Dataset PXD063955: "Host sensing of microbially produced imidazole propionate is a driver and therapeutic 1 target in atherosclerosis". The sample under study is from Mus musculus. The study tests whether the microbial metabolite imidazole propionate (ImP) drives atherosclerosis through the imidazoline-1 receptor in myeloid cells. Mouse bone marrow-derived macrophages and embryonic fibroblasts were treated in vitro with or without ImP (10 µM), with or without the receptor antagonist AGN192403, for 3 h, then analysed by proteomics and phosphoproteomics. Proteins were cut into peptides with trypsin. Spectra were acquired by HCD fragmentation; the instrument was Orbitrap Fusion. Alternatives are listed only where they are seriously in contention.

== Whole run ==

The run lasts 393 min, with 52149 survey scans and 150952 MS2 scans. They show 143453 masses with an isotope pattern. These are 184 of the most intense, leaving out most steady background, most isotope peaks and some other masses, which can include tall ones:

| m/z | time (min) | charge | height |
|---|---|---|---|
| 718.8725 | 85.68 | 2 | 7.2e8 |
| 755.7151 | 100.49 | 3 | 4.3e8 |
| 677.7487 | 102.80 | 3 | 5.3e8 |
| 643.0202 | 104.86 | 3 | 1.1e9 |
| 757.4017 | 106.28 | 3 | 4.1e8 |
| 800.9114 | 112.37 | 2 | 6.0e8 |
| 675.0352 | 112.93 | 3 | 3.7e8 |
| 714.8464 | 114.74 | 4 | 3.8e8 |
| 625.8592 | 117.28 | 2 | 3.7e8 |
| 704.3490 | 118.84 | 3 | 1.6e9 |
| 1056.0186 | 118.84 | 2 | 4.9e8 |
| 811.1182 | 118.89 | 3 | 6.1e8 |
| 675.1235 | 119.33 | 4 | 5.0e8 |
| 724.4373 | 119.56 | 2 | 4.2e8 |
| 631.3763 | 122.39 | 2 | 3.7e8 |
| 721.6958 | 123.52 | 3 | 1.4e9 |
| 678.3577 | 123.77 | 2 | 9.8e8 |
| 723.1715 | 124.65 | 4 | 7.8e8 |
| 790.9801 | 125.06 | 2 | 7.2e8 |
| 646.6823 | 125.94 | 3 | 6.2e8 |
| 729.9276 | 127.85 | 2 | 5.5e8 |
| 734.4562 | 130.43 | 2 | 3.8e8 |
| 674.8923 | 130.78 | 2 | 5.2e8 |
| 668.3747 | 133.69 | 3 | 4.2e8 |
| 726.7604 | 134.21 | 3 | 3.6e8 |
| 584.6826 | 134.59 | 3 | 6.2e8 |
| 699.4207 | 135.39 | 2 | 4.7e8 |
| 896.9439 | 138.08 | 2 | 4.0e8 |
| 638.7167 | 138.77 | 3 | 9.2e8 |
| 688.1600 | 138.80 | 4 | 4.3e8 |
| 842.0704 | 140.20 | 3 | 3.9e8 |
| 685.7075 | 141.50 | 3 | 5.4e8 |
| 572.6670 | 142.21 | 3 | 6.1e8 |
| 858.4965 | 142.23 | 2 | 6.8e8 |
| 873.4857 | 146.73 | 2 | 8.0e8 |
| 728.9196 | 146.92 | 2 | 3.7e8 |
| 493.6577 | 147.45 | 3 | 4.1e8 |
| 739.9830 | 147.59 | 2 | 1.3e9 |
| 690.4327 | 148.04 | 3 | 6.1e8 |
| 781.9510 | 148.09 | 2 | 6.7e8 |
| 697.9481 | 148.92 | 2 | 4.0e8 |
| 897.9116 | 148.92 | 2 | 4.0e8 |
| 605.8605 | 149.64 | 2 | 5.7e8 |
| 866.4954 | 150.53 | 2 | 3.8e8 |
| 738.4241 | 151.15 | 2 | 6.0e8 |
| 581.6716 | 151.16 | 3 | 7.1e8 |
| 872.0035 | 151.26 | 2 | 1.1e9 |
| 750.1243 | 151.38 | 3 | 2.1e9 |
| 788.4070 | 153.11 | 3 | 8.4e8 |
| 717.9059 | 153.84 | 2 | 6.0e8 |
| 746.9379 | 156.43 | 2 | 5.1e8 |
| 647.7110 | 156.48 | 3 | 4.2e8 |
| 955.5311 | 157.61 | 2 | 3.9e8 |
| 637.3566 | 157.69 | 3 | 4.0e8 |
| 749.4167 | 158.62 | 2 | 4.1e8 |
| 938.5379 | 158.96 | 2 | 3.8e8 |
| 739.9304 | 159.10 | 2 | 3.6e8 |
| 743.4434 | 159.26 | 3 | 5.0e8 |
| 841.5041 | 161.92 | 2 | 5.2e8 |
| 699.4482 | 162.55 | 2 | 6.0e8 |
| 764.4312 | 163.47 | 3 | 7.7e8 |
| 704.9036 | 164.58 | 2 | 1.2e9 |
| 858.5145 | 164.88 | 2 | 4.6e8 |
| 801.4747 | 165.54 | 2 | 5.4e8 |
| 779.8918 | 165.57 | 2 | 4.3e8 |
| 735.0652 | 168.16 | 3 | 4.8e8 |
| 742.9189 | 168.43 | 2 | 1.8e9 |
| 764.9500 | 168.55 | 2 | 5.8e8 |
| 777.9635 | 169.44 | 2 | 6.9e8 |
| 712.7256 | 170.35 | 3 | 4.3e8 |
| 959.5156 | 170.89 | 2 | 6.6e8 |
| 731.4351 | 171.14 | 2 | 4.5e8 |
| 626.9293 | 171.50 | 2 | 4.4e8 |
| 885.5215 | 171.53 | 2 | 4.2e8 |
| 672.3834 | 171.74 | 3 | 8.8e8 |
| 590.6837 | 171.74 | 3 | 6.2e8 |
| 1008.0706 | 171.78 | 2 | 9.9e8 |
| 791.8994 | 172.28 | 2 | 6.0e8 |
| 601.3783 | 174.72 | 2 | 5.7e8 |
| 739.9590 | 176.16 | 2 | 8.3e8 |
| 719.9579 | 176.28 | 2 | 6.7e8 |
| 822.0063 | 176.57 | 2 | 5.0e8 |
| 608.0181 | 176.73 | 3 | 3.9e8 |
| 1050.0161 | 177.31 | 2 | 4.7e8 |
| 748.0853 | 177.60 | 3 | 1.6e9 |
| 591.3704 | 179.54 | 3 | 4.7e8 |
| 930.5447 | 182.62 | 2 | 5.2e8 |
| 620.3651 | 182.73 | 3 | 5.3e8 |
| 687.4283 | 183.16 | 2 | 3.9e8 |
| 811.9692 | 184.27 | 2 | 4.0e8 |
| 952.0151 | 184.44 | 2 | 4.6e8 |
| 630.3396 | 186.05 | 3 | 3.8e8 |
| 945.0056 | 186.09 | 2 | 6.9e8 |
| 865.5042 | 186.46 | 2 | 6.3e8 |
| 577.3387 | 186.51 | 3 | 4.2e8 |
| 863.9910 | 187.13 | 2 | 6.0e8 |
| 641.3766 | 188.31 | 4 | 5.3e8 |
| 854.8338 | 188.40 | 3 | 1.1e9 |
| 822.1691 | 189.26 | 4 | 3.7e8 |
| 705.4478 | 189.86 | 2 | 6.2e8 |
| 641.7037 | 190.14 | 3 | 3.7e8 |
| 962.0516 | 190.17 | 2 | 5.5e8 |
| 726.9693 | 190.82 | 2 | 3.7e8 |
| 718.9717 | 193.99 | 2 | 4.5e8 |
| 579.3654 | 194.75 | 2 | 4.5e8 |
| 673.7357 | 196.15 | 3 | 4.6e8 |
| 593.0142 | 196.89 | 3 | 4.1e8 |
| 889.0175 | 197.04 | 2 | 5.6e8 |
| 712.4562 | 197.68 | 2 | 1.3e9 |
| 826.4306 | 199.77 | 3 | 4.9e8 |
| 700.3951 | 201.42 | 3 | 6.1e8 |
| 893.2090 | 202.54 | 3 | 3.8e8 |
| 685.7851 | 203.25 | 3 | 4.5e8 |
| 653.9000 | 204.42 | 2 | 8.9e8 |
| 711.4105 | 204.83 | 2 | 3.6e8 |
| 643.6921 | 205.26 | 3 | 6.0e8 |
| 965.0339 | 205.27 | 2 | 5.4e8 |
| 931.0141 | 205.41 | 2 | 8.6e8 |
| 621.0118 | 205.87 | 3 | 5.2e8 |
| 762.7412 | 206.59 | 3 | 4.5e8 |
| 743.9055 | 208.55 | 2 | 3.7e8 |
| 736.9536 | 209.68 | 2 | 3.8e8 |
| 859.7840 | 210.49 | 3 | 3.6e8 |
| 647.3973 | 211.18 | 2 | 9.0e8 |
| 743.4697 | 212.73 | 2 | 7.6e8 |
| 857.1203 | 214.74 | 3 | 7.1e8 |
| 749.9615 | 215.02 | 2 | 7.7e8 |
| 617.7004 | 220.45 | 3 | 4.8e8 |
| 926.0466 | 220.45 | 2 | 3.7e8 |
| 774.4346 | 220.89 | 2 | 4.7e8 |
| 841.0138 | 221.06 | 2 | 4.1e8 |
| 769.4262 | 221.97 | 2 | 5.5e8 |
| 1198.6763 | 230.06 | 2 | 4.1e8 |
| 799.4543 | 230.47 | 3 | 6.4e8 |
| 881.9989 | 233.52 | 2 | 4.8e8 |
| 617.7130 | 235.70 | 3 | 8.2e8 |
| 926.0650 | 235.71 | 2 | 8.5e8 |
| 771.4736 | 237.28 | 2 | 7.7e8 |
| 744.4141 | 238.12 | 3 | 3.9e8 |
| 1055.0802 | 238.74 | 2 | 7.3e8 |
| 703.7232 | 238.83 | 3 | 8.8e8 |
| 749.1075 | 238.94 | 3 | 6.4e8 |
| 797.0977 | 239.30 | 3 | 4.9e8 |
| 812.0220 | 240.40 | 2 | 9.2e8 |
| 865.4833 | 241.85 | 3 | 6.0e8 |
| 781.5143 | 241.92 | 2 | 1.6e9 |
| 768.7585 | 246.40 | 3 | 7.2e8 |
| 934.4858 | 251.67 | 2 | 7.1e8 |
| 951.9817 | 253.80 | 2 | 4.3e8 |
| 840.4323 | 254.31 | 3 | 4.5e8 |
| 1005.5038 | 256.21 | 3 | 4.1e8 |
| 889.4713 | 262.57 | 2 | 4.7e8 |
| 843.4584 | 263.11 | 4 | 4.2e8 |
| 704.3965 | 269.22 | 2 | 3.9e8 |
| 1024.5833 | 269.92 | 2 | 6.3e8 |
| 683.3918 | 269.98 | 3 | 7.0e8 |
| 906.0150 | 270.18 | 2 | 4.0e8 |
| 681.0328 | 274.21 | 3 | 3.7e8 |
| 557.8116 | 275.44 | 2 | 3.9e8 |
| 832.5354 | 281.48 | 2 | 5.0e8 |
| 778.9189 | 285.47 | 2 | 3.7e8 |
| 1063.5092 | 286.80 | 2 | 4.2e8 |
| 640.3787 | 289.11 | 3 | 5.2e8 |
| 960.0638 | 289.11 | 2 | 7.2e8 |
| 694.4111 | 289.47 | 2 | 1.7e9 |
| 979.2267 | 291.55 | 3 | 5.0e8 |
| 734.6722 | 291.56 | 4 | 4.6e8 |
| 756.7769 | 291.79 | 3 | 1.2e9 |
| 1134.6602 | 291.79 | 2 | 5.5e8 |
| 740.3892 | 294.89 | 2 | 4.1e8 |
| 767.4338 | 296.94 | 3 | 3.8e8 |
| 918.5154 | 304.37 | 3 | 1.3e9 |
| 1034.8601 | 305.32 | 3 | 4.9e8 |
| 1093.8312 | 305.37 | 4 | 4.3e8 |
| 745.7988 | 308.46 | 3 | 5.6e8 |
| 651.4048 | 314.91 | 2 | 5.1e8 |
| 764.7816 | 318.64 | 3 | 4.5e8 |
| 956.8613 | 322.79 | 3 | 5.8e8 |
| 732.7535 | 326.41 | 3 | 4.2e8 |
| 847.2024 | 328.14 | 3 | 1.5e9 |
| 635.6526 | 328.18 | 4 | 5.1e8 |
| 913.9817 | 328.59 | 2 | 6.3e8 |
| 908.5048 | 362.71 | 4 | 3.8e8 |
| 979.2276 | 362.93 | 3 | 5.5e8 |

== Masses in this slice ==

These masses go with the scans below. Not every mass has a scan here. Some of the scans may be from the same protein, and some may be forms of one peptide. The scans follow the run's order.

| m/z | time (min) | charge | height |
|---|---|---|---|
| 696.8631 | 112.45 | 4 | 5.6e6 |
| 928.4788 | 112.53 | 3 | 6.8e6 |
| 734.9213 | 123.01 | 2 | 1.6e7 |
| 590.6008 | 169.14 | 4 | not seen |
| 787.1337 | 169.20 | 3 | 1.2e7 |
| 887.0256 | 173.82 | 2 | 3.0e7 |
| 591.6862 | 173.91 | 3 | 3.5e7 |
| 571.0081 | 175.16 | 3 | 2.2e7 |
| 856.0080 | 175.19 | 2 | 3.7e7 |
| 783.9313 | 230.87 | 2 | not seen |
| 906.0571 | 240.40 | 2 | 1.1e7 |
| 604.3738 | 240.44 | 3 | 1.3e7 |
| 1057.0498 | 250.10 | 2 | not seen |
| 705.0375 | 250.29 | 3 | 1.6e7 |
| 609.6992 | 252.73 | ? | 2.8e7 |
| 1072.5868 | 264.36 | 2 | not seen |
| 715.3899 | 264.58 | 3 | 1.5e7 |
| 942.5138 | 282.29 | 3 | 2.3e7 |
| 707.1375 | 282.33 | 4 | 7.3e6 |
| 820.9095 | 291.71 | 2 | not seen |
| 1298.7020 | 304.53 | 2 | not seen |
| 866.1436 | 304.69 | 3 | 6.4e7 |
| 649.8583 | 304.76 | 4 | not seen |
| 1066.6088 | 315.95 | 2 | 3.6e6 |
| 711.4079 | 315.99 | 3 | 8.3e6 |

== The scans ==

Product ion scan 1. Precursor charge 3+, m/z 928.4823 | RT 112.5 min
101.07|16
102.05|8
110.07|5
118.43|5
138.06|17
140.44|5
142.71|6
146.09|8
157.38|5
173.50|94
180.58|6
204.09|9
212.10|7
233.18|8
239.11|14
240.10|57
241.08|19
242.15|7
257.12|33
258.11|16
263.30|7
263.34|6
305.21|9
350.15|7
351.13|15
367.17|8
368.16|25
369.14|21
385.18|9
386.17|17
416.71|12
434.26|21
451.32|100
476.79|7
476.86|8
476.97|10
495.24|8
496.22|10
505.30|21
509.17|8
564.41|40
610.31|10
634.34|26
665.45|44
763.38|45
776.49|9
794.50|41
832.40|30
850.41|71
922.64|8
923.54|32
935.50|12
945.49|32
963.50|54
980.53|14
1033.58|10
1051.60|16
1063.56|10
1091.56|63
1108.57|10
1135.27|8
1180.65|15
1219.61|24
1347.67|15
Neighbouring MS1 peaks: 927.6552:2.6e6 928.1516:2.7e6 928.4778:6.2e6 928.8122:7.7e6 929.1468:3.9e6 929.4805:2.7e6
Proposed peptide: [TMTpro]-EAEESLQQQQQEQEETLK[TMTpro] (confident, 99%)
Source protein: GRIP1-associated protein 1 (Gripap1, Q8VD04)
Assignments:
y1+	451.32
b5+	850.41
b7+	1091.56
internal-QE-H2O	240.10
b6+	963.50
b4+	763.38
y3+	665.45
y4+	794.50
y2+	564.41
internal-QQ	257.12
b6-H2O+	945.49
y5+	923.54
b5-H2O+	832.40
b3+	634.34
internal-QQE-H2O	368.16
b8+	1219.61
b1+	434.26
b2+	505.30
internal-QQE	386.17
imm. Q	101.07
internal-QE	258.11
y6+	1051.60
b9+	1347.67
y7+	1180.65
a6+	935.50
a7+	1063.56
y6-H2O+	1033.58
internal-QQQ	385.18
tag ion	305.21
y4-H2O+	776.49
imm. E	102.05
internal-LQ	242.15

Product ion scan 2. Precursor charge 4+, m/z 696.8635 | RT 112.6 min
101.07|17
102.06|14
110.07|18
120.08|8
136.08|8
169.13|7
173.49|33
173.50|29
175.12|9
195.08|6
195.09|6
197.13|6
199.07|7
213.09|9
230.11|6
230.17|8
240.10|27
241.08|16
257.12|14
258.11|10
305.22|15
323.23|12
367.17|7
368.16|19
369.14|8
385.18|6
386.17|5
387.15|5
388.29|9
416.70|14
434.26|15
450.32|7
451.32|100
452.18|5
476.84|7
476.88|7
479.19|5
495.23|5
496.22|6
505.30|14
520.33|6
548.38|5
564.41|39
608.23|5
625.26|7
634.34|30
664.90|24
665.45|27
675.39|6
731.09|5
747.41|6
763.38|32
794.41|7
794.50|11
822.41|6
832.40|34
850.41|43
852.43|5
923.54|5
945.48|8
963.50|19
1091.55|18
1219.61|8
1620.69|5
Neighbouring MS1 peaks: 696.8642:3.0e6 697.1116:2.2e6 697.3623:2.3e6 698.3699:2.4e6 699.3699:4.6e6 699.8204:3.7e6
Proposed peptide: [TMTpro]-EAEESLQQQQQEQEETLK[TMTpro] picked at isotope +1 (confident, 98%)
Source protein: GRIP1-associated protein 1 (Gripap1, Q8VD04)
Assignments:
y1+	451.32
b5+	850.41
y2+	564.41
b5-H2O+	832.40
b4+	763.38
b3+	634.34
internal-QE-H2O	240.10
y3+	665.45
internal-QQE-H2O	368.16
b6+	963.50
b7+	1091.55
imm. Q	101.07
b1+	434.26
tag ion	305.22
b2+	505.30
imm. E	102.06
internal-QQ	257.12
y4+	794.50
internal-QE	258.11
b6-H2O+	945.48
b8+	1219.61
internal-EQE-H2O	369.14
internal-QQQ	385.18
internal-QE-CO	230.11
internal-EQE	387.15
y5+	923.54
internal-QQE	386.17

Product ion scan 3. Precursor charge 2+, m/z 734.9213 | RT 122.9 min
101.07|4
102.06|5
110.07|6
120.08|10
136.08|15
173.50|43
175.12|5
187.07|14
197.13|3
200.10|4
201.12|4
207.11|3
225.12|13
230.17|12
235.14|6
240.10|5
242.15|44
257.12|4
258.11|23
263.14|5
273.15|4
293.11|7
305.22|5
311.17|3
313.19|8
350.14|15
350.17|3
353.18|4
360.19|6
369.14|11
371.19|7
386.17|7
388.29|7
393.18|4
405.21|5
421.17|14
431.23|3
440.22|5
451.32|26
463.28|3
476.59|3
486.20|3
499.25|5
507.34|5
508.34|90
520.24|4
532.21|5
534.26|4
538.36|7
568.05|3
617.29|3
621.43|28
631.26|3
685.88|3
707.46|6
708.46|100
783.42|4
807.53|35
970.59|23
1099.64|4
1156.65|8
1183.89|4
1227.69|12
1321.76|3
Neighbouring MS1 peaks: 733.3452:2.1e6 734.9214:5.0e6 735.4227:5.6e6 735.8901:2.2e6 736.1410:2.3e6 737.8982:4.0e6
Proposed peptide: LQAGEYVSLGK[TMTpro] (confident, 99%)
Source protein: Long-chain-fatty-acid--CoA ligase 4 (Acsl4, Q9QUJ7) (or a close relative)
Assignments:
y4+	708.46
y2+	508.34
b2+	242.15
y5+	807.53
y3+	621.43
y1+	451.32
y6+	970.59
internal-AGE	258.11
imm. Y	136.08
internal-GEY	350.14
internal-AGEY	421.17
internal-GE	187.07
b2-NH3+	225.12
y9+	1227.69
b3+	313.19
y8+	1156.65
internal-QAGE	386.17
internal-EY	293.11
internal-YV-CO	235.14
internal-YV	263.14
tag ion	305.22
imm. E	102.06
internal-AGE-H2O	240.10
b5+	499.25
internal-QAG	257.12
imm. Q	101.07
internal-SL	201.12
internal-QA	200.10
b4-NH3+	353.18
y7+	1099.64
internal-YVS	350.17

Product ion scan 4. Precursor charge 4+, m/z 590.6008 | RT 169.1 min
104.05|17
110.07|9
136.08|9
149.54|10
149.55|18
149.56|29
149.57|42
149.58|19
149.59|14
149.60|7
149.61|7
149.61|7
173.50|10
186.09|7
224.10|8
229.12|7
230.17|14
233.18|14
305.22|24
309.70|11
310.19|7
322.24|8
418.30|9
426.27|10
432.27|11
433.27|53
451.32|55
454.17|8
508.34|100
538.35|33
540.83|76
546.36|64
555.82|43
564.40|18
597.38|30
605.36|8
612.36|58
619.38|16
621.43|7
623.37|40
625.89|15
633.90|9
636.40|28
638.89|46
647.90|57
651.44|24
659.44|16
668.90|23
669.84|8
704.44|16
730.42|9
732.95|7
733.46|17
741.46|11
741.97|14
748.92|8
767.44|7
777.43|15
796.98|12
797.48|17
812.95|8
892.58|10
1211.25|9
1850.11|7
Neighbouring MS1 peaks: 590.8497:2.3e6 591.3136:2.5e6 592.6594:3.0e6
Proposed peptide: [TMTpro]-LDK[TMTpro]DLTIGQMQGK[TMTpro] (confident, 99%)
Source protein: Protein phosphatase methylesterase 1 (Ppme1, Q8BVQ5)
Assignments:
y2+	508.34
b4++	540.83
b6++	647.90
y1+	451.32
b6-H2O++	638.89
b5++	597.38
y3+	636.40
tag ion	305.22
imm. M	104.05
b9++ isotope	797.48
b7++	704.44
y3-NH3+	619.38
b9++	796.98
b1+	418.30
y4+	767.44
b8++	732.95
y3-NH3++	310.19

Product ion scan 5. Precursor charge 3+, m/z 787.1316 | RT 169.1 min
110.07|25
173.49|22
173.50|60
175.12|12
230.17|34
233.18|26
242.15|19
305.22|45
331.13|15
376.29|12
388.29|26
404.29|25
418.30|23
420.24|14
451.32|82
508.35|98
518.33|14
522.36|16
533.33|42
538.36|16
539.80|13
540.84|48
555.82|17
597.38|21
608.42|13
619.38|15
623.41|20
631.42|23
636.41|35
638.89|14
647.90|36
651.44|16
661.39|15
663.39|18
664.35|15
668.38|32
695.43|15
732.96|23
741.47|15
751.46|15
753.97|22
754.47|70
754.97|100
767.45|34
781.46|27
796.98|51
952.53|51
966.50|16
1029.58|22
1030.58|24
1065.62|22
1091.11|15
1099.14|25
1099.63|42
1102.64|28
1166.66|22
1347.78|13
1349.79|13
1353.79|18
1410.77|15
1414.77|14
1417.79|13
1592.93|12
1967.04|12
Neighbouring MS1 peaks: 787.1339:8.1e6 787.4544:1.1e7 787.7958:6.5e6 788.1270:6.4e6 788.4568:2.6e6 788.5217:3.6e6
Same neutral mass as scan 4, in a different charge state and at about the same time. Shared peaks include scan 4's b5++, b6++, b8++, b9++, y1+, y2+, y3+ and y4+.
Proposed peptide: [TMTpro]-LDK[TMTpro]DLTIGQMQGK[TMTpro] (confident, 99%)
Source protein: Protein phosphatase methylesterase 1 (Ppme1, Q8BVQ5)
Assignments:
y2+	508.35
y1+	451.32
b9++	796.98
y6+	952.53
b4++	540.84
tag ion	305.22
b2+	533.33
b6++	647.90
y3+	636.41
y4+	767.45
precursor-NH3+++	781.46
b1+	418.30
b8++	732.96
y7+	1065.62
y8+	1166.66
b5++	597.38
y3-NH3+	619.38
b6-H2O++	638.89

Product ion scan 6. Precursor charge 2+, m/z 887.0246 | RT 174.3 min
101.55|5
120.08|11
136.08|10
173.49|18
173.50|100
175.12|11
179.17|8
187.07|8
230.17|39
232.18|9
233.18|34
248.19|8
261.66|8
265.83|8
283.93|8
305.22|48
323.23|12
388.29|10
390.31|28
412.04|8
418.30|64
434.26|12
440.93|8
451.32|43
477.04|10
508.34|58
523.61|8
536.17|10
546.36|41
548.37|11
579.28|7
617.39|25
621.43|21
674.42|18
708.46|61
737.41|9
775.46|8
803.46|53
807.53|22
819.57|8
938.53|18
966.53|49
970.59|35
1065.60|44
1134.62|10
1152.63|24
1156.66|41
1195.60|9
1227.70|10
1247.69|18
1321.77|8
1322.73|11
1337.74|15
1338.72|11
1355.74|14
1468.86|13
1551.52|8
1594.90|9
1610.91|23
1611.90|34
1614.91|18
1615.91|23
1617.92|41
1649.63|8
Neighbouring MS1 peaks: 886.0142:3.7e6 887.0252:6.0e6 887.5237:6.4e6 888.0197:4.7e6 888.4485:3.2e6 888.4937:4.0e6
Compared with scan 3, the neutral mass is about 304.21 Da heavier. Shared peaks include scan 3's y1+, y2+, y3+, y4+, y5+, y6+, y8+ and y9+. Moved by the same mass: scan 3's b2+ to 546.36, b3+ to 617.39, b5+ to 803.46.
Proposed peptide: [TMTpro]-LQAGEYVSLGK[TMTpro] (confident, 99%)
Source protein: Long-chain-fatty-acid--CoA ligase 4 (Acsl4, Q9QUJ7) (or a close relative)
Assignments:
b1+	418.30
y4+	708.46
y2+	508.34
b5+	803.46
b6+	966.53
tag ion	305.22
b7+	1065.60
y1+	451.32
b2+	546.36
y8+	1156.66
y6+	970.59
a1+	390.31
b3+	617.39
b8+	1152.63
y5+	807.53
y3+	621.43
b4+	674.42
a6+	938.53
b9-H2O+	1247.69
y10-H2O+	1337.74
y10-NH3+	1338.72
b10+	1322.73
imm. Y	136.08
b8-H2O+	1134.62
y9+	1227.70
a5+	775.46
internal-GE	187.07

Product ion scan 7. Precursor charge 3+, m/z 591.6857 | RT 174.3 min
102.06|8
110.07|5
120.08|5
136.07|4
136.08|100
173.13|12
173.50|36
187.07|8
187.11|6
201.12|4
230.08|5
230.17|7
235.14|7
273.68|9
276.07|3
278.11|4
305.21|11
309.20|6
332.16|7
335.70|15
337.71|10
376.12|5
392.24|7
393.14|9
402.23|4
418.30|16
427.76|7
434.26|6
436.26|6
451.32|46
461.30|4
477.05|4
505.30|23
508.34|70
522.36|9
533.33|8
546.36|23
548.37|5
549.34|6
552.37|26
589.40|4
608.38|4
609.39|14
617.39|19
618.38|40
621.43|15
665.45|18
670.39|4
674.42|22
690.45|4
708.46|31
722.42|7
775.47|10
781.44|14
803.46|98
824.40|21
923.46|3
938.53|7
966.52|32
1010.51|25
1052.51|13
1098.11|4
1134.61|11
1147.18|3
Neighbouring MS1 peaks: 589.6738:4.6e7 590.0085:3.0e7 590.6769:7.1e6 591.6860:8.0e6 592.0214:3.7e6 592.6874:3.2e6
Same neutral mass as scan 6, at another charge and at about the same time. Recurring here: that scan's b3+, b4+, b5+, b6+, y1+, y2+, y3+ and y4+.
Proposed peptide: [TMTpro]-LQAGEYVSLGK[TMTpro] (confident, 99%)
Source protein: Long-chain-fatty-acid--CoA ligase 4 (Acsl4, Q9QUJ7) (or a close relative)
Assignments:
imm. Y	136.08
b5+	803.46
y2+	508.34
y1+	451.32
b6+	966.52
y4+	708.46
b2+	546.36
b4+	674.42
b3+	617.39
b1+	418.30
y3+	621.43
internal-SL-CO	173.13
tag ion	305.21
b8-H2O+	1134.61
a5+	775.47
imm. E	102.06
internal-GE	187.07
a6+	938.53
internal-VS	187.11
internal-SL	201.12
y4-H2O+	690.45
a3+	589.40

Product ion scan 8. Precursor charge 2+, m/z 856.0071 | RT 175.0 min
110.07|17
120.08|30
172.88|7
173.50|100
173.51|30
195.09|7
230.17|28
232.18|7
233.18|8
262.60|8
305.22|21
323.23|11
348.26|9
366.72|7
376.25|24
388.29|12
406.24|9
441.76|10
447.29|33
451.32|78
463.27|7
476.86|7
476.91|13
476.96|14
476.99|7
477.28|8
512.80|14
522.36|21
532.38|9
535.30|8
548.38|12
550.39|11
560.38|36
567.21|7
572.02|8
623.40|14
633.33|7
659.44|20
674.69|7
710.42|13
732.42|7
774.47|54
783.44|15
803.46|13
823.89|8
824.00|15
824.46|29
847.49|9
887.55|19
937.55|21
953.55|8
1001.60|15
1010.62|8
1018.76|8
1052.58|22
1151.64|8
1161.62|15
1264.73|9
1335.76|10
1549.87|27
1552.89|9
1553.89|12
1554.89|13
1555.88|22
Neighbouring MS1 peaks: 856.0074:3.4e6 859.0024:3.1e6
Proposed peptide: [TMTpro]-AALVDINC[Carbamidomethyl]VK[TMTpro] (confident, 99%)
Source protein: Long-chain-fatty-acid--CoA ligase 4 (Acsl4, Q9QUJ7)
Assignments:
y1+	451.32
b5+	774.47
b3+	560.38
b2+	447.29
y4+	824.46
b1+	376.25
y6+	1052.58
y5+	937.55
tag ion	305.22
b4+	659.44
b6+	887.55
b8+	1161.62
b7+	1001.60
y3+	710.42
y2+	550.39
y9+	1335.76
a1+	348.26
a3+	532.38
y8+	1264.73
precursor-NH3++	847.49
y7+	1151.64

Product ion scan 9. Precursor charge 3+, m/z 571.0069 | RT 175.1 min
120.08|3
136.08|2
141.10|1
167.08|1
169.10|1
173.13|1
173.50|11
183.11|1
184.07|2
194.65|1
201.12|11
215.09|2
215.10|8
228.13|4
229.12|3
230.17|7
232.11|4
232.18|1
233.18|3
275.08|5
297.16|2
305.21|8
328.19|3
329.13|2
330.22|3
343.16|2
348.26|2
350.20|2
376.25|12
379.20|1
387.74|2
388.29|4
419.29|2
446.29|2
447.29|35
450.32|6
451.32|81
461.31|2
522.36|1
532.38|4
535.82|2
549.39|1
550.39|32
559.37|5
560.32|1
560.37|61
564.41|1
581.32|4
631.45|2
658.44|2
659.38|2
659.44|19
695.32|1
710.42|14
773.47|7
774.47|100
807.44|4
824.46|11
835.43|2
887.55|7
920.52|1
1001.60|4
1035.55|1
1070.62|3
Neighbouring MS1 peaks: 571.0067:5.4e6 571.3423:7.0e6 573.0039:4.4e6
Same neutral mass as scan 8, at another charge and at about the same time. Shared peaks include scan 8's b4+, b5+, b6+, b7+, y1+, y2+, y3+ and y4+.
Proposed peptide: [TMTpro]-AALVDINC[Carbamidomethyl]VK[TMTpro] (confident, 99%)
Source protein: Long-chain-fatty-acid--CoA ligase 4 (Acsl4, Q9QUJ7)
Assignments:
b5+	774.47
y1+	451.32
b3+	560.37
b2+	447.29
y2+	550.39
b4+	659.44
y3+	710.42
b1+	376.25
internal-DI-CO	201.12
y4+	824.46
internal-VD	215.10
tag ion	305.21
b6+	887.55
internal-NC[Carbamidomethyl]	275.08
a3+	532.38
y4-NH3+	807.44
internal-IN	228.13
b7+	1001.60
internal-DI	229.12
internal-LVD	328.19
a1+	348.26
a2+	419.29
internal-DIN	343.16
a4+	631.45
y9-H2O++	659.38
y6-NH3+	1035.55
y5-NH3+	920.52

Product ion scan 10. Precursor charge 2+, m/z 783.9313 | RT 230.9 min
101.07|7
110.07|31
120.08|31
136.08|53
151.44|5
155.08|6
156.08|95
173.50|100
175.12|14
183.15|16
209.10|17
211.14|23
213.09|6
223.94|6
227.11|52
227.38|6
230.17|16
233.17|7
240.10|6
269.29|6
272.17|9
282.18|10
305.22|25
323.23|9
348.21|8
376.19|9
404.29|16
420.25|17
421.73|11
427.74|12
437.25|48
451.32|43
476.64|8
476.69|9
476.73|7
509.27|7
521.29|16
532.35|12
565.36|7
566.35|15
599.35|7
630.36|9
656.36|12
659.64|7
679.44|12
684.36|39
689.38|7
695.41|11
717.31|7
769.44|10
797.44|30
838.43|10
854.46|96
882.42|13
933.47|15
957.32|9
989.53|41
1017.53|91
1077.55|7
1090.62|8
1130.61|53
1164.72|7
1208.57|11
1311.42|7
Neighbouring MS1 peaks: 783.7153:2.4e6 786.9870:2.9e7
Proposed peptide: [TMTpro]-DTYIGYLPLAH (confident, 99%)
Source protein: Long-chain-fatty-acid--CoA ligase 4 (Acsl4, Q9QUJ7)
Assignments:
b5+	854.46
y1+	156.08
b6+	1017.53
imm. Y	136.08
b7+	1130.61
y2+	227.11
y4+	437.25
a6+	989.53
b3+	684.36
imm. H	110.07
b4+	797.44
tag ion	305.22
internal-LP	211.14
b1+	420.25
y2-H2O+	209.10
b2+	521.29
internal-LP-CO	183.15
a3+	656.36
internal-PLA	282.18
a4+	769.44

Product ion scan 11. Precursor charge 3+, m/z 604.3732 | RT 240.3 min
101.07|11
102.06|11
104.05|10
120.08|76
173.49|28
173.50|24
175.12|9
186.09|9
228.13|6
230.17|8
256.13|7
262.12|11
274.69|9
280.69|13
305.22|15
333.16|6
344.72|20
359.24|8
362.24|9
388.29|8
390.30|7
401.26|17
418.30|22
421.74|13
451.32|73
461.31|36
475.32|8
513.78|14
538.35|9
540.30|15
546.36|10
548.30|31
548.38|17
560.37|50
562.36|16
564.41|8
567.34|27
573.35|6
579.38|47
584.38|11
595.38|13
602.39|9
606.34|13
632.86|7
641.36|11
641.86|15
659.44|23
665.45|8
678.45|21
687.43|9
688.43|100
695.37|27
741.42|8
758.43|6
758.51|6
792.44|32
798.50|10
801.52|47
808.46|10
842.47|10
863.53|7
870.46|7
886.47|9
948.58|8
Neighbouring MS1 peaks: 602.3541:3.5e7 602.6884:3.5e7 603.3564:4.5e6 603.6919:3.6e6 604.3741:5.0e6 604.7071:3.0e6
Proposed peptide: [TMTpro]-GVVQLFNAVQK[TMTpro] (confident, 99%)
Source protein: RRP15-like protein (Rrp15, Q9CYX7)
Assignments:
b4+	688.43
imm. F	120.08
y1+	451.32
b3+	560.37
b5+	801.52
y2+	579.38
b2+	461.31
y3+	678.45
y2-NH3+	562.36
tag ion	305.22
imm. Q	101.07
internal-FN	262.12
internal-NA	186.09
b1+	362.24
b6+	948.58
y5+	863.53
internal-FNA	333.16
internal-VQ	228.13

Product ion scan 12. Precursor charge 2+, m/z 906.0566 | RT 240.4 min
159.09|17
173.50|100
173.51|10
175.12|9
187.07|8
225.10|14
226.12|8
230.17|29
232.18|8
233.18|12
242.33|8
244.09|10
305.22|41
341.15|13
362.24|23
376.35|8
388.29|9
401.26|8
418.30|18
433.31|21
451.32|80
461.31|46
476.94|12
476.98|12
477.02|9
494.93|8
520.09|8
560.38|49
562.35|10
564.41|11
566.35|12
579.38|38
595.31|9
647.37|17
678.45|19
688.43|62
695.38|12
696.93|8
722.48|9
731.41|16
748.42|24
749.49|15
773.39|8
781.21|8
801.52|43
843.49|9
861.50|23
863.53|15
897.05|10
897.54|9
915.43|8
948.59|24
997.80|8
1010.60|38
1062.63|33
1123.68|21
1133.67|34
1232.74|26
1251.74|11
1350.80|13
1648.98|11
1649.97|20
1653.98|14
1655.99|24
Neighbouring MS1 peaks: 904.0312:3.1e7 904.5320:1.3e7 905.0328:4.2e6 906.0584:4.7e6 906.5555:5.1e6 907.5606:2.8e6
Same neutral mass as scan 11, in a different charge state and at about the same time. Shared peaks include that scan's b3+, b4+, b5+, b6+, y1+, y2+, y3+ and y5+.
Proposed peptide: [TMTpro]-GVVQLFNAVQK[TMTpro] (confident, 99%)
Source protein: RRP15-like protein (Rrp15, Q9CYX7)
Assignments:
y1+	451.32
b4+	688.43
b3+	560.38
b2+	461.31
b5+	801.52
tag ion	305.22
y2+	579.38
y6+	1010.60
b8+	1133.67
b7+	1062.63
b9+	1232.74
b6+	948.59
b1+	362.24
y7+	1123.68
a2+	433.31
y3+	678.45
y4+	749.49
y5+	863.53
y9+	1350.80
y8+	1251.74
y7++	562.35
precursor-H2O++	897.05

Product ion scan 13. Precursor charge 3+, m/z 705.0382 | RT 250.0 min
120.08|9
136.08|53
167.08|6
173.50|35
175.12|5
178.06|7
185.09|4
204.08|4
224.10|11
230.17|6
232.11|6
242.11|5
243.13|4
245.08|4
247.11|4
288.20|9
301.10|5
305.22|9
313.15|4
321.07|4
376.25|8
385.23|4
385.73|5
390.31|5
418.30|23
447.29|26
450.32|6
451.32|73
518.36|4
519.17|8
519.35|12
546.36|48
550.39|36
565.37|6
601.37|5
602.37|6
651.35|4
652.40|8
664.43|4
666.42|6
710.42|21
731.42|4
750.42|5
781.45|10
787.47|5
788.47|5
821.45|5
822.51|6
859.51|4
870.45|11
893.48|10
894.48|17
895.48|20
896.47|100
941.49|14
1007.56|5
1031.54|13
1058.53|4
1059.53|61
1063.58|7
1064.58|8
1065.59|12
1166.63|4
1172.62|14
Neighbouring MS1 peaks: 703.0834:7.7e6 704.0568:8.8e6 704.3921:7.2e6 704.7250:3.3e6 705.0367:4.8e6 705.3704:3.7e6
Proposed peptide: [TMTpro]-ITFDDYIAC[Carbamidomethyl]C[Carbamidomethyl]VK[TMTpro] (confident, 99%)
Source protein: Sorcin (Sri, Q6P069)
Assignments:
b5+	896.47
y1+	451.32
b6+	1059.53
imm. Y	136.08
y2+	550.39
b1+	418.30
y3+	710.42
y5+	941.49
b7+	1172.62
a6+	1031.54
b2+	519.35
y4+	870.45
b4+	781.45
tag ion	305.22
imm. F	120.08
b3+	666.42
a1+	390.31
internal-C[Carbamidomethyl]C[Carbamidomethyl]	321.07
Further peaks fit a co-eluting peptide: [TMTpro]-AAVPSGASTGIYEALELR/3 at m/z 703.72, with y1+ 175.12, y2+ 288.20, b2+ 447.29, b3+ 546.36, y5+ 601.37, b6+ 787.47, y7+ 893.48, y9+ 1063.58

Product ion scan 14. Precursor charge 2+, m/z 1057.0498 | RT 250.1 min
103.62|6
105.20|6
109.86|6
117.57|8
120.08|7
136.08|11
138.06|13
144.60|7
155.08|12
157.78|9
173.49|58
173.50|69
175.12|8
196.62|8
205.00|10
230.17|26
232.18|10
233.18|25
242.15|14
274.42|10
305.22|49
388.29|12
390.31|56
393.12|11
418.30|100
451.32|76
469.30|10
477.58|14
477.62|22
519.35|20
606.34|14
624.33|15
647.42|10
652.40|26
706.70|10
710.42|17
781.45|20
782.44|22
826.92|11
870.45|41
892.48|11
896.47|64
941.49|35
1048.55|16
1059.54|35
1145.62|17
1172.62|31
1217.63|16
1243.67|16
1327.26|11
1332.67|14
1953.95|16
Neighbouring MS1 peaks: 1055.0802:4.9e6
The same neutral mass as scan 13, in a different charge state and at about the same time. The peaks in common include scan 13's b4+, b5+, b6+, b7+, y1+, y3+, y4+ and y5+.
Proposed peptide: [TMTpro]-ITFDDYIAC[Carbamidomethyl]C[Carbamidomethyl]VK[TMTpro] (confident, 99%)
Source protein: Sorcin (Sri, Q6P069)
Assignments:
b1+	418.30
y1+	451.32
b5+	896.47
a1+	390.31
tag ion	305.22
y4+	870.45
y5+	941.49
b6+	1059.54
b7+	1172.62
b2+	519.35
b4+	781.45
y3+	710.42
precursor-NH3++	1048.55
b8+	1243.67
y8+	1332.67
imm. Y	136.08
imm. F	120.08

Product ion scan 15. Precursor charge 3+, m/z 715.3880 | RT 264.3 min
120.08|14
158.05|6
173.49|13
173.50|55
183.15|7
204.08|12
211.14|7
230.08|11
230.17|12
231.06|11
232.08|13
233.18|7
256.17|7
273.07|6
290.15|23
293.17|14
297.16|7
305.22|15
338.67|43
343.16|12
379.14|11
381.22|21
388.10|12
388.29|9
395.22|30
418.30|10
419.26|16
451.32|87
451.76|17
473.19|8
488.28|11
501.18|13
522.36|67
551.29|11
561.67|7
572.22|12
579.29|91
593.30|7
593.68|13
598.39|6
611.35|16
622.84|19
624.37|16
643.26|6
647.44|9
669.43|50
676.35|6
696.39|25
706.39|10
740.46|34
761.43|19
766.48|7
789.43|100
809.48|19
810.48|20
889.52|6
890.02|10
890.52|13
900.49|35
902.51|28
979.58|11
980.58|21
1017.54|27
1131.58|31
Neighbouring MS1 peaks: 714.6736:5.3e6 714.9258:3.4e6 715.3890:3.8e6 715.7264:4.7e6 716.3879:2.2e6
Proposed peptide: [TMTpro]-NC[Carbamidomethyl]PLIDNIC[Carbamidomethyl]AFAK[TMTpro] (confident, 99%)
Source protein: Long-chain-fatty-acid--CoA ligase 4 (Acsl4, Q9QUJ7)
Assignments:
b4+	789.43
b2+	579.29
y1+	451.32
y2+	522.36
y3+	669.43
y5+	900.49
y4+	740.46
b7+	1131.58
b5+	902.51
b6+	1017.54
internal-AFA	290.15
a4+	761.43
b1+	419.26
tag ion	305.22
imm. F	120.08
internal-C[Carbamidomethyl]A	232.08
internal-C[Carbamidomethyl]A-CO	204.08
internal-IDN	343.16
internal-C[Carbamidomethyl]AF	379.14
a2+	551.29
internal-DN	230.08
internal-PL-CO	183.15
internal-PL	211.14
b3+	676.35

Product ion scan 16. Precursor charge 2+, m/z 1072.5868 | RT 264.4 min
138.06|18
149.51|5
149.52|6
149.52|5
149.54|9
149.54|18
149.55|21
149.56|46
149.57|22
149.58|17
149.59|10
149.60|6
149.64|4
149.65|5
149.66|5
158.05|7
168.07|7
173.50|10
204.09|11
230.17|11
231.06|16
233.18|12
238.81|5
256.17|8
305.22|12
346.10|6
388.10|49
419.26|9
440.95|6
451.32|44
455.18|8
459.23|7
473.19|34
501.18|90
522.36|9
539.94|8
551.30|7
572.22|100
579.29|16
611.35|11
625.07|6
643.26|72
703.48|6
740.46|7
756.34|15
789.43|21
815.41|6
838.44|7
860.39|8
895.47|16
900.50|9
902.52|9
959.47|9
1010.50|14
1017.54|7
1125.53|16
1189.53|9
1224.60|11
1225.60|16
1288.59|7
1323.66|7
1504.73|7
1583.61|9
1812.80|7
The same neutral mass as scan 15, at another charge and at about the same time. Recurring here: scan 15's b2+, b4+, b5+, b6+, y1+, y2+, y4+ and y5+.
Proposed peptide: [TMTpro]-NC[Carbamidomethyl]PLIDNIC[Carbamidomethyl]AFAK[TMTpro] (fairly confident, 90%)
Source protein: Long-chain-fatty-acid--CoA ligase 4 (Acsl4, Q9QUJ7)
Assignments:
y1+	451.32
b4+	789.43
b2+	579.29
tag ion	305.22
y5+	900.50
b1+	419.26
y2+	522.36
b5+	902.52
a2+	551.30
y4+	740.46
b6+	1017.54

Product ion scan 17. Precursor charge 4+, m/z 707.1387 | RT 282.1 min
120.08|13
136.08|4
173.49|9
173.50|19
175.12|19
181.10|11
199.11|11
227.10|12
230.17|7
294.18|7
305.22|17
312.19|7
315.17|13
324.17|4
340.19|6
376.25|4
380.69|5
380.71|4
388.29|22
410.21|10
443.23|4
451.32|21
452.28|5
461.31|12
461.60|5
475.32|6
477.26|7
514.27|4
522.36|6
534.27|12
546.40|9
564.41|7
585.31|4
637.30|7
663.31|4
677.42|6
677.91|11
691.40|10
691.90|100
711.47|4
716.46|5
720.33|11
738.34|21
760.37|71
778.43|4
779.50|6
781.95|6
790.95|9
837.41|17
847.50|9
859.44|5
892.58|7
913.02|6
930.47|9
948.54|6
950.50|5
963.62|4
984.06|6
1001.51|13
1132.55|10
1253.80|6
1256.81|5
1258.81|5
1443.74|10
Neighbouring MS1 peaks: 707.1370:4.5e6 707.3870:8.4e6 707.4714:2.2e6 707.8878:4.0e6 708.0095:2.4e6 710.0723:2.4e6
Proposed peptide: [TMTpro]-GDC[Carbamidomethyl]TVLK[TMTpro]PTLMAAVPEIMDR (confident, 99%)
Source protein: Long-chain-fatty-acid--CoA ligase 4 (Acsl4, Q9QUJ7)
Assignments:
b7++	691.90
y6+	760.37
b4+	738.34
y1+	175.12
b5+	837.41
tag ion	305.22
y9+	1001.51
y4+	534.27
internal-PE	227.10
internal-PT-H2O	181.10
internal-PT	199.11
b4-H2O+	720.33
y10+	1132.55
y13+	1443.74
y8+	930.47
internal-LK[TMTpro]	546.40
b9++	790.95
b10++	847.50
b3+	637.30
b2+	477.26
internal-PTL	312.19
internal-PTL-H2O	294.18
b11++	913.02
internal-PEI	340.19
b13++	984.06
b9-H2O++	781.95
b12++	948.54
y7+	859.44
y6++	380.69
b6+	950.50
y5+	663.31
internal-PTLM	443.23
internal-PTLMA	514.27
internal-PTLMAA	585.31

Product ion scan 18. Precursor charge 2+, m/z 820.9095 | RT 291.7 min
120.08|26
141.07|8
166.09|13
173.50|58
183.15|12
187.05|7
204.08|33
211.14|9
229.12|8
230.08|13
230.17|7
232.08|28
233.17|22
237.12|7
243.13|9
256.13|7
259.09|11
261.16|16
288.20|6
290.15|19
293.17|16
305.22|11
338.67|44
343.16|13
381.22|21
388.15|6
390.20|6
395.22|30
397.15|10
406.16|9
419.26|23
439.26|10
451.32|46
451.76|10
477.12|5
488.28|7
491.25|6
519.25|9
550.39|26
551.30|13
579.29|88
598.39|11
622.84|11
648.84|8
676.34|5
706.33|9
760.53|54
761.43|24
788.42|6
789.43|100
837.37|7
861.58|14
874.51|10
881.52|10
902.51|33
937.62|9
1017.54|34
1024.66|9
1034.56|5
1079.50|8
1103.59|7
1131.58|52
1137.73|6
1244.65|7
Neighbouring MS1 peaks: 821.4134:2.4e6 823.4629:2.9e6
Relative to scan 15, this peptide measures about 503.34 Da lighter. Shared peaks include scan 15's b1+, b2+, b3+, b4+, b5+, b6+ and b7+. Shifted by that mass: that scan's y3+ to 166.09 (y1+ here), y4+ to 237.12 (y2+ here), y5+ to 397.15 (y3+ here).
Proposed peptide: [TMTpro]-NC[Carbamidomethyl]PLIDNIC[Carbamidomethyl]AF (confident, 99%)
Source protein: Long-chain-fatty-acid--CoA ligase 4 (Acsl4, Q9QUJ7)
Assignments:
b4+	789.43
b2+	579.29
b7+	1131.58
b6+	1017.54
b5+	902.51
imm. F	120.08
a4+	761.43
b1+	419.26
internal-IDN	343.16
y1+	166.09
a2+	551.30
tag ion	305.22
a5+	874.51
y3+	397.15
internal-PLID	439.26
y2+	237.12
a7+	1103.59
b3+	676.34

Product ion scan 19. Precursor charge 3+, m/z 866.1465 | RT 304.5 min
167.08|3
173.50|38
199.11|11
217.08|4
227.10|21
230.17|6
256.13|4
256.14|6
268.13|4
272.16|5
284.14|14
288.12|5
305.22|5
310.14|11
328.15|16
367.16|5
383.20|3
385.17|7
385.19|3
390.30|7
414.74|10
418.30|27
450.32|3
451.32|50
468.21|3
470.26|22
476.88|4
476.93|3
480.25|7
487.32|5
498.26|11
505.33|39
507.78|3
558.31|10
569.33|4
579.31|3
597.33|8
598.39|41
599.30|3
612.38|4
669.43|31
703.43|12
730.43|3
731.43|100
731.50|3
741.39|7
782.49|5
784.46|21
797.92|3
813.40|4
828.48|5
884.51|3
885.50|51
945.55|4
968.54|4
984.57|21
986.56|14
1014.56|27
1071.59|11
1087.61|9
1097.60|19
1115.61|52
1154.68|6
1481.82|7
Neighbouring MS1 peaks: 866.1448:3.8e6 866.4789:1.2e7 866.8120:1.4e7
Proposed peptide: [TMTpro]-LSPEPWTPETGLVTDAFK[TMTpro] (confident, 99%)
Source protein: Long-chain-fatty-acid--CoA ligase 4 (Acsl4, Q9QUJ7)
Assignments:
b4+	731.43
b7+	1115.61
y5+	885.50
y1+	451.32
y2+	598.39
b2+	505.33
y3+	669.43
b1+	418.30
b6+	1014.56
y6+	984.57
y4+	784.46
internal-PE	227.10
b7-H2O+	1097.60
internal-TPE	328.15
a6+	986.56
internal-PW	284.14
a4+	703.43
internal-PETGL	498.26
internal-TPE-H2O	310.14
internal-TP	199.11
a7+	1087.61
internal-PETGLV	597.33
internal-PETG	385.17
a1+	390.30
y11+	1481.82
internal-PW-CO	256.14
y8+	1154.68
b2-H2O+	487.32
tag ion	305.22
internal-TGL	272.16
internal-ETG	288.12
b5+	828.48
internal-TD	217.08
y8-NH3++	569.33
internal-PWT	385.19

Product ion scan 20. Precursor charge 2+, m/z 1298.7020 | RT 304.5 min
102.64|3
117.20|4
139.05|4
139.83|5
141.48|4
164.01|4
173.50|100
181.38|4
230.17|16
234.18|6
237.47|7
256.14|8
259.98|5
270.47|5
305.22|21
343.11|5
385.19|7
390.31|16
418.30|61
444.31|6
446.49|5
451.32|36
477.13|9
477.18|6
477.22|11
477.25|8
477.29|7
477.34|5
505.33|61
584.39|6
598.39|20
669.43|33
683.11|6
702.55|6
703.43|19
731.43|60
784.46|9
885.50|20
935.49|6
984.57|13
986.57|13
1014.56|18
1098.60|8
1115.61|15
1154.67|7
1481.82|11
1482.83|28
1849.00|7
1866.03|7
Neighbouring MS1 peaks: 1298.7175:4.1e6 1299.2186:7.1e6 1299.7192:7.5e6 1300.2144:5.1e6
Same neutral mass as scan 19, at another charge and at about the same time. Shared peaks include that scan's y1+, y2+, y3+, y4+, y5+, y6+, y8+ and y11+.
Proposed peptide: [TMTpro]-LSPEPWTPETGLVTDAFK[TMTpro] (fairly confident, 90%)
Source protein: Long-chain-fatty-acid--CoA ligase 4 (Acsl4, Q9QUJ7)
Assignments:
b2+	505.33
b1+	418.30
b4+	731.43
y1+	451.32
y3+	669.43
tag ion	305.22
y2+	598.39
y5+	885.50
a4+	703.43
b6+	1014.56
a1+	390.31
b7+	1115.61
y6+	984.57
a6+	986.57
y11+	1481.82
y4+	784.46
y8+	1154.67
internal-PWT	385.19
a2+	477.34

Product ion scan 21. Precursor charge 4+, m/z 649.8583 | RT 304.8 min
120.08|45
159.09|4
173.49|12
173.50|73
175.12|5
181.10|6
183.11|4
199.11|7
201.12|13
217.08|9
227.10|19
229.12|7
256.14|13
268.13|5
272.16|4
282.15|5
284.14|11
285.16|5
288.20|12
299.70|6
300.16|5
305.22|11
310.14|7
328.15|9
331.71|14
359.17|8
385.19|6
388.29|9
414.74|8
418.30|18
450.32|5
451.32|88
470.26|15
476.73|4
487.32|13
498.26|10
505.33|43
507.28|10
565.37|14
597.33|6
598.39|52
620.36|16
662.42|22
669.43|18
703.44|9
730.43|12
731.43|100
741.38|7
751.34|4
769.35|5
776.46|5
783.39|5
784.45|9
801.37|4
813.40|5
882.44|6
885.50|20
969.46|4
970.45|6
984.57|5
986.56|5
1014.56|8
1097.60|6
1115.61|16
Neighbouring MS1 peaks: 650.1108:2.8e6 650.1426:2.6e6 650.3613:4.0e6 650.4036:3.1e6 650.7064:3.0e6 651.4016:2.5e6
The same neutral mass as scan 19, at another charge and at about the same time. Shared peaks include that scan's b6+, b7+, y1+, y2+, y3+, y4+, y5+ and y6+.
Proposed peptide: [TMTpro]-LSPEPWTPETGLVTDAFK[TMTpro] (confident, 99%)
Source protein: Long-chain-fatty-acid--CoA ligase 4 (Acsl4, Q9QUJ7)
Assignments:
b4+	731.43
y1+	451.32
y2+	598.39
imm. F	120.08
b2+	505.33
y5+	885.50
internal-PE	227.10
b1+	418.30
y3+	669.43
b7+	1115.61
b2-H2O+	487.32
internal-PW-CO	256.14
internal-VT	201.12
tag ion	305.22
internal-PW	284.14
internal-PETGL	498.26
a4+	703.44
y4+	784.45
internal-TD	217.08
internal-TPE	328.15
b6+	1014.56
internal-TP	199.11
internal-TPE-H2O	310.14
internal-TP-H2O	181.10
y2++	299.70
b7-H2O+	1097.60
internal-PWT	385.19
internal-PETGLV	597.33
y6+	984.57
internal-VT-H2O	183.11
internal-TGL	272.16
imm. W	159.09

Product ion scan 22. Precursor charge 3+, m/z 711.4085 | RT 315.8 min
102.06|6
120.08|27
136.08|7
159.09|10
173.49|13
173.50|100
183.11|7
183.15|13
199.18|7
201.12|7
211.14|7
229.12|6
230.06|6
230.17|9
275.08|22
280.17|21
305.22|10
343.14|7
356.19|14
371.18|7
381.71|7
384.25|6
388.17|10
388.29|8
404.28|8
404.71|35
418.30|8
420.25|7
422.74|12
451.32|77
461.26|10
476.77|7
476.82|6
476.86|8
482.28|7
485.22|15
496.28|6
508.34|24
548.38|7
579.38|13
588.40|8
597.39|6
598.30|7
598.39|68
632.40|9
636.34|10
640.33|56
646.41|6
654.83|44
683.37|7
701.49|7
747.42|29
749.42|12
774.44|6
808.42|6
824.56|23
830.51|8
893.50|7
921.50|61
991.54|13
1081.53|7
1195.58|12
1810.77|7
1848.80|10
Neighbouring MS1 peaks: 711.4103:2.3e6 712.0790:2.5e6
Proposed peptide: [TMTpro]-GYDAPLC[Carbamidomethyl]NLILFK[TMTpro] (confident, 99%)
Source protein: Long-chain-fatty-acid--CoA ligase 4 (Acsl4, Q9QUJ7)
Assignments:
y1+	451.32
y2+	598.39
b6+	921.50
b3+	640.33
imm. F	120.08
y4+	824.56
internal-PLC[Carbamidomethyl]N	485.22
b8+	1195.58
tag ion	305.22
internal-LC[Carbamidomethyl]N	388.17
internal-PLC[Carbamidomethyl]NL	598.30
imm. Y	136.08
internal-PLC[Carbamidomethyl]	371.18
a6+	893.50
b7+	1081.53
b5+	808.42

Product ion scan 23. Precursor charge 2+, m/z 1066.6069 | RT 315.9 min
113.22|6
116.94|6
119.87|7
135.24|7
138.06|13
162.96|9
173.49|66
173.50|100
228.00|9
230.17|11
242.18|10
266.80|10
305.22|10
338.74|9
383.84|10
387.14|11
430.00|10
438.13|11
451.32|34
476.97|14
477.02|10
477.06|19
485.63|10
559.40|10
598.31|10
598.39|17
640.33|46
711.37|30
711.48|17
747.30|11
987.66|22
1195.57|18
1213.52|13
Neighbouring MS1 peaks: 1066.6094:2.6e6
Same neutral mass as scan 22, at another charge and at about the same time. The peaks in common include scan 22's b3+, b8+, y1+ and y2+.
Proposed peptide: [TMTpro]-GYDAPLC[Carbamidomethyl]NLILFK[TMTpro] (confident, 99%)
Source protein: Long-chain-fatty-acid--CoA ligase 4 (Acsl4, Q9QUJ7)
Assignments:
b3+	640.33
y1+	451.32
b4+	711.37
b8+	1195.57
y2+	598.39
y3+	711.48
tag ion	305.22
internal-PLC[Carbamidomethyl]NL	598.31

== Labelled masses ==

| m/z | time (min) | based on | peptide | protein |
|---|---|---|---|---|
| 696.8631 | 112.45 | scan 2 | [TMTpro]-EAEESLQQQQQEQEETLK[TMTpro] picked at isotope +1 | Gripap1 |
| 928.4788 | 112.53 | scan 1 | [TMTpro]-EAEESLQQQQQEQEETLK[TMTpro] | Gripap1 |
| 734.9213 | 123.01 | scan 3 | LQAGEYVSLGK[TMTpro] | Acsl4 (or a close relative) |
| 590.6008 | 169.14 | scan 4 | [TMTpro]-LDK[TMTpro]DLTIGQMQGK[TMTpro] | Ppme1 |
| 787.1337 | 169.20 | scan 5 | [TMTpro]-LDK[TMTpro]DLTIGQMQGK[TMTpro] | Ppme1 |
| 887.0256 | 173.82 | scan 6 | [TMTpro]-LQAGEYVSLGK[TMTpro] | Acsl4 (or a close relative) |
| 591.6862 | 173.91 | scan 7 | [TMTpro]-LQAGEYVSLGK[TMTpro] | Acsl4 (or a close relative) |
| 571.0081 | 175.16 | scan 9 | [TMTpro]-AALVDINC[Carbamidomethyl]VK[TMTpro] | Acsl4 |
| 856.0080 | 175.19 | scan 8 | [TMTpro]-AALVDINC[Carbamidomethyl]VK[TMTpro] | Acsl4 |
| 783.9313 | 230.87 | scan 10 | [TMTpro]-DTYIGYLPLAH | Acsl4 |
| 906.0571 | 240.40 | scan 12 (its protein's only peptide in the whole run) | [TMTpro]-GVVQLFNAVQK[TMTpro] | Rrp15 (rests on one peptide) |
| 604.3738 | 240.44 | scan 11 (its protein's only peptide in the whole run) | [TMTpro]-GVVQLFNAVQK[TMTpro] | Rrp15 (rests on one peptide) |
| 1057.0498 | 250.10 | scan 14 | [TMTpro]-ITFDDYIAC[Carbamidomethyl]C[Carbamidomethyl]VK[TMTpro] | Sri |
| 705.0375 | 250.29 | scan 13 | [TMTpro]-ITFDDYIAC[Carbamidomethyl]C[Carbamidomethyl]VK[TMTpro] | Sri |
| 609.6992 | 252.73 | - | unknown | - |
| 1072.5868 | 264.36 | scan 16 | [TMTpro]-NC[Carbamidomethyl]PLIDNIC[Carbamidomethyl]AFAK[TMTpro] | Acsl4 |
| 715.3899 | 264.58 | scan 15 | [TMTpro]-NC[Carbamidomethyl]PLIDNIC[Carbamidomethyl]AFAK[TMTpro] | Acsl4 |
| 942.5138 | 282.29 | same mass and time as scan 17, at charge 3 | [TMTpro]-GDC[Carbamidomethyl]TVLK[TMTpro]PTLMAAVPEIMDR | Acsl4 |
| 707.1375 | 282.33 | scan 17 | [TMTpro]-GDC[Carbamidomethyl]TVLK[TMTpro]PTLMAAVPEIMDR | Acsl4 |
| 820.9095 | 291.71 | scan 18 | [TMTpro]-NC[Carbamidomethyl]PLIDNIC[Carbamidomethyl]AF | Acsl4 |
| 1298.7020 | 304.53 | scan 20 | [TMTpro]-LSPEPWTPETGLVTDAFK[TMTpro] | Acsl4 |
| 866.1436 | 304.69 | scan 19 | [TMTpro]-LSPEPWTPETGLVTDAFK[TMTpro] | Acsl4 |
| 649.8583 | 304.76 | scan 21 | [TMTpro]-LSPEPWTPETGLVTDAFK[TMTpro] | Acsl4 |
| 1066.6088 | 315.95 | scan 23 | [TMTpro]-GYDAPLC[Carbamidomethyl]NLILFK[TMTpro] | Acsl4 |
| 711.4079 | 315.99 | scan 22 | [TMTpro]-GYDAPLC[Carbamidomethyl]NLILFK[TMTpro] | Acsl4 |

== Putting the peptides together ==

- Scans 3, 6, 7, 8, 9, 10, 15, 16, 17, 18, 19, 20, 21, 22 and 23: 8 peptides of Long-chain-fatty-acid--CoA ligase 4 (Acsl4, Q9QUJ7). These scans cover residues 214-223, 313-323, 361-380, 414-426, 577-587, 594-606 and 673-690 of its 711 residues. 1 of the peptides could also come from a close relative.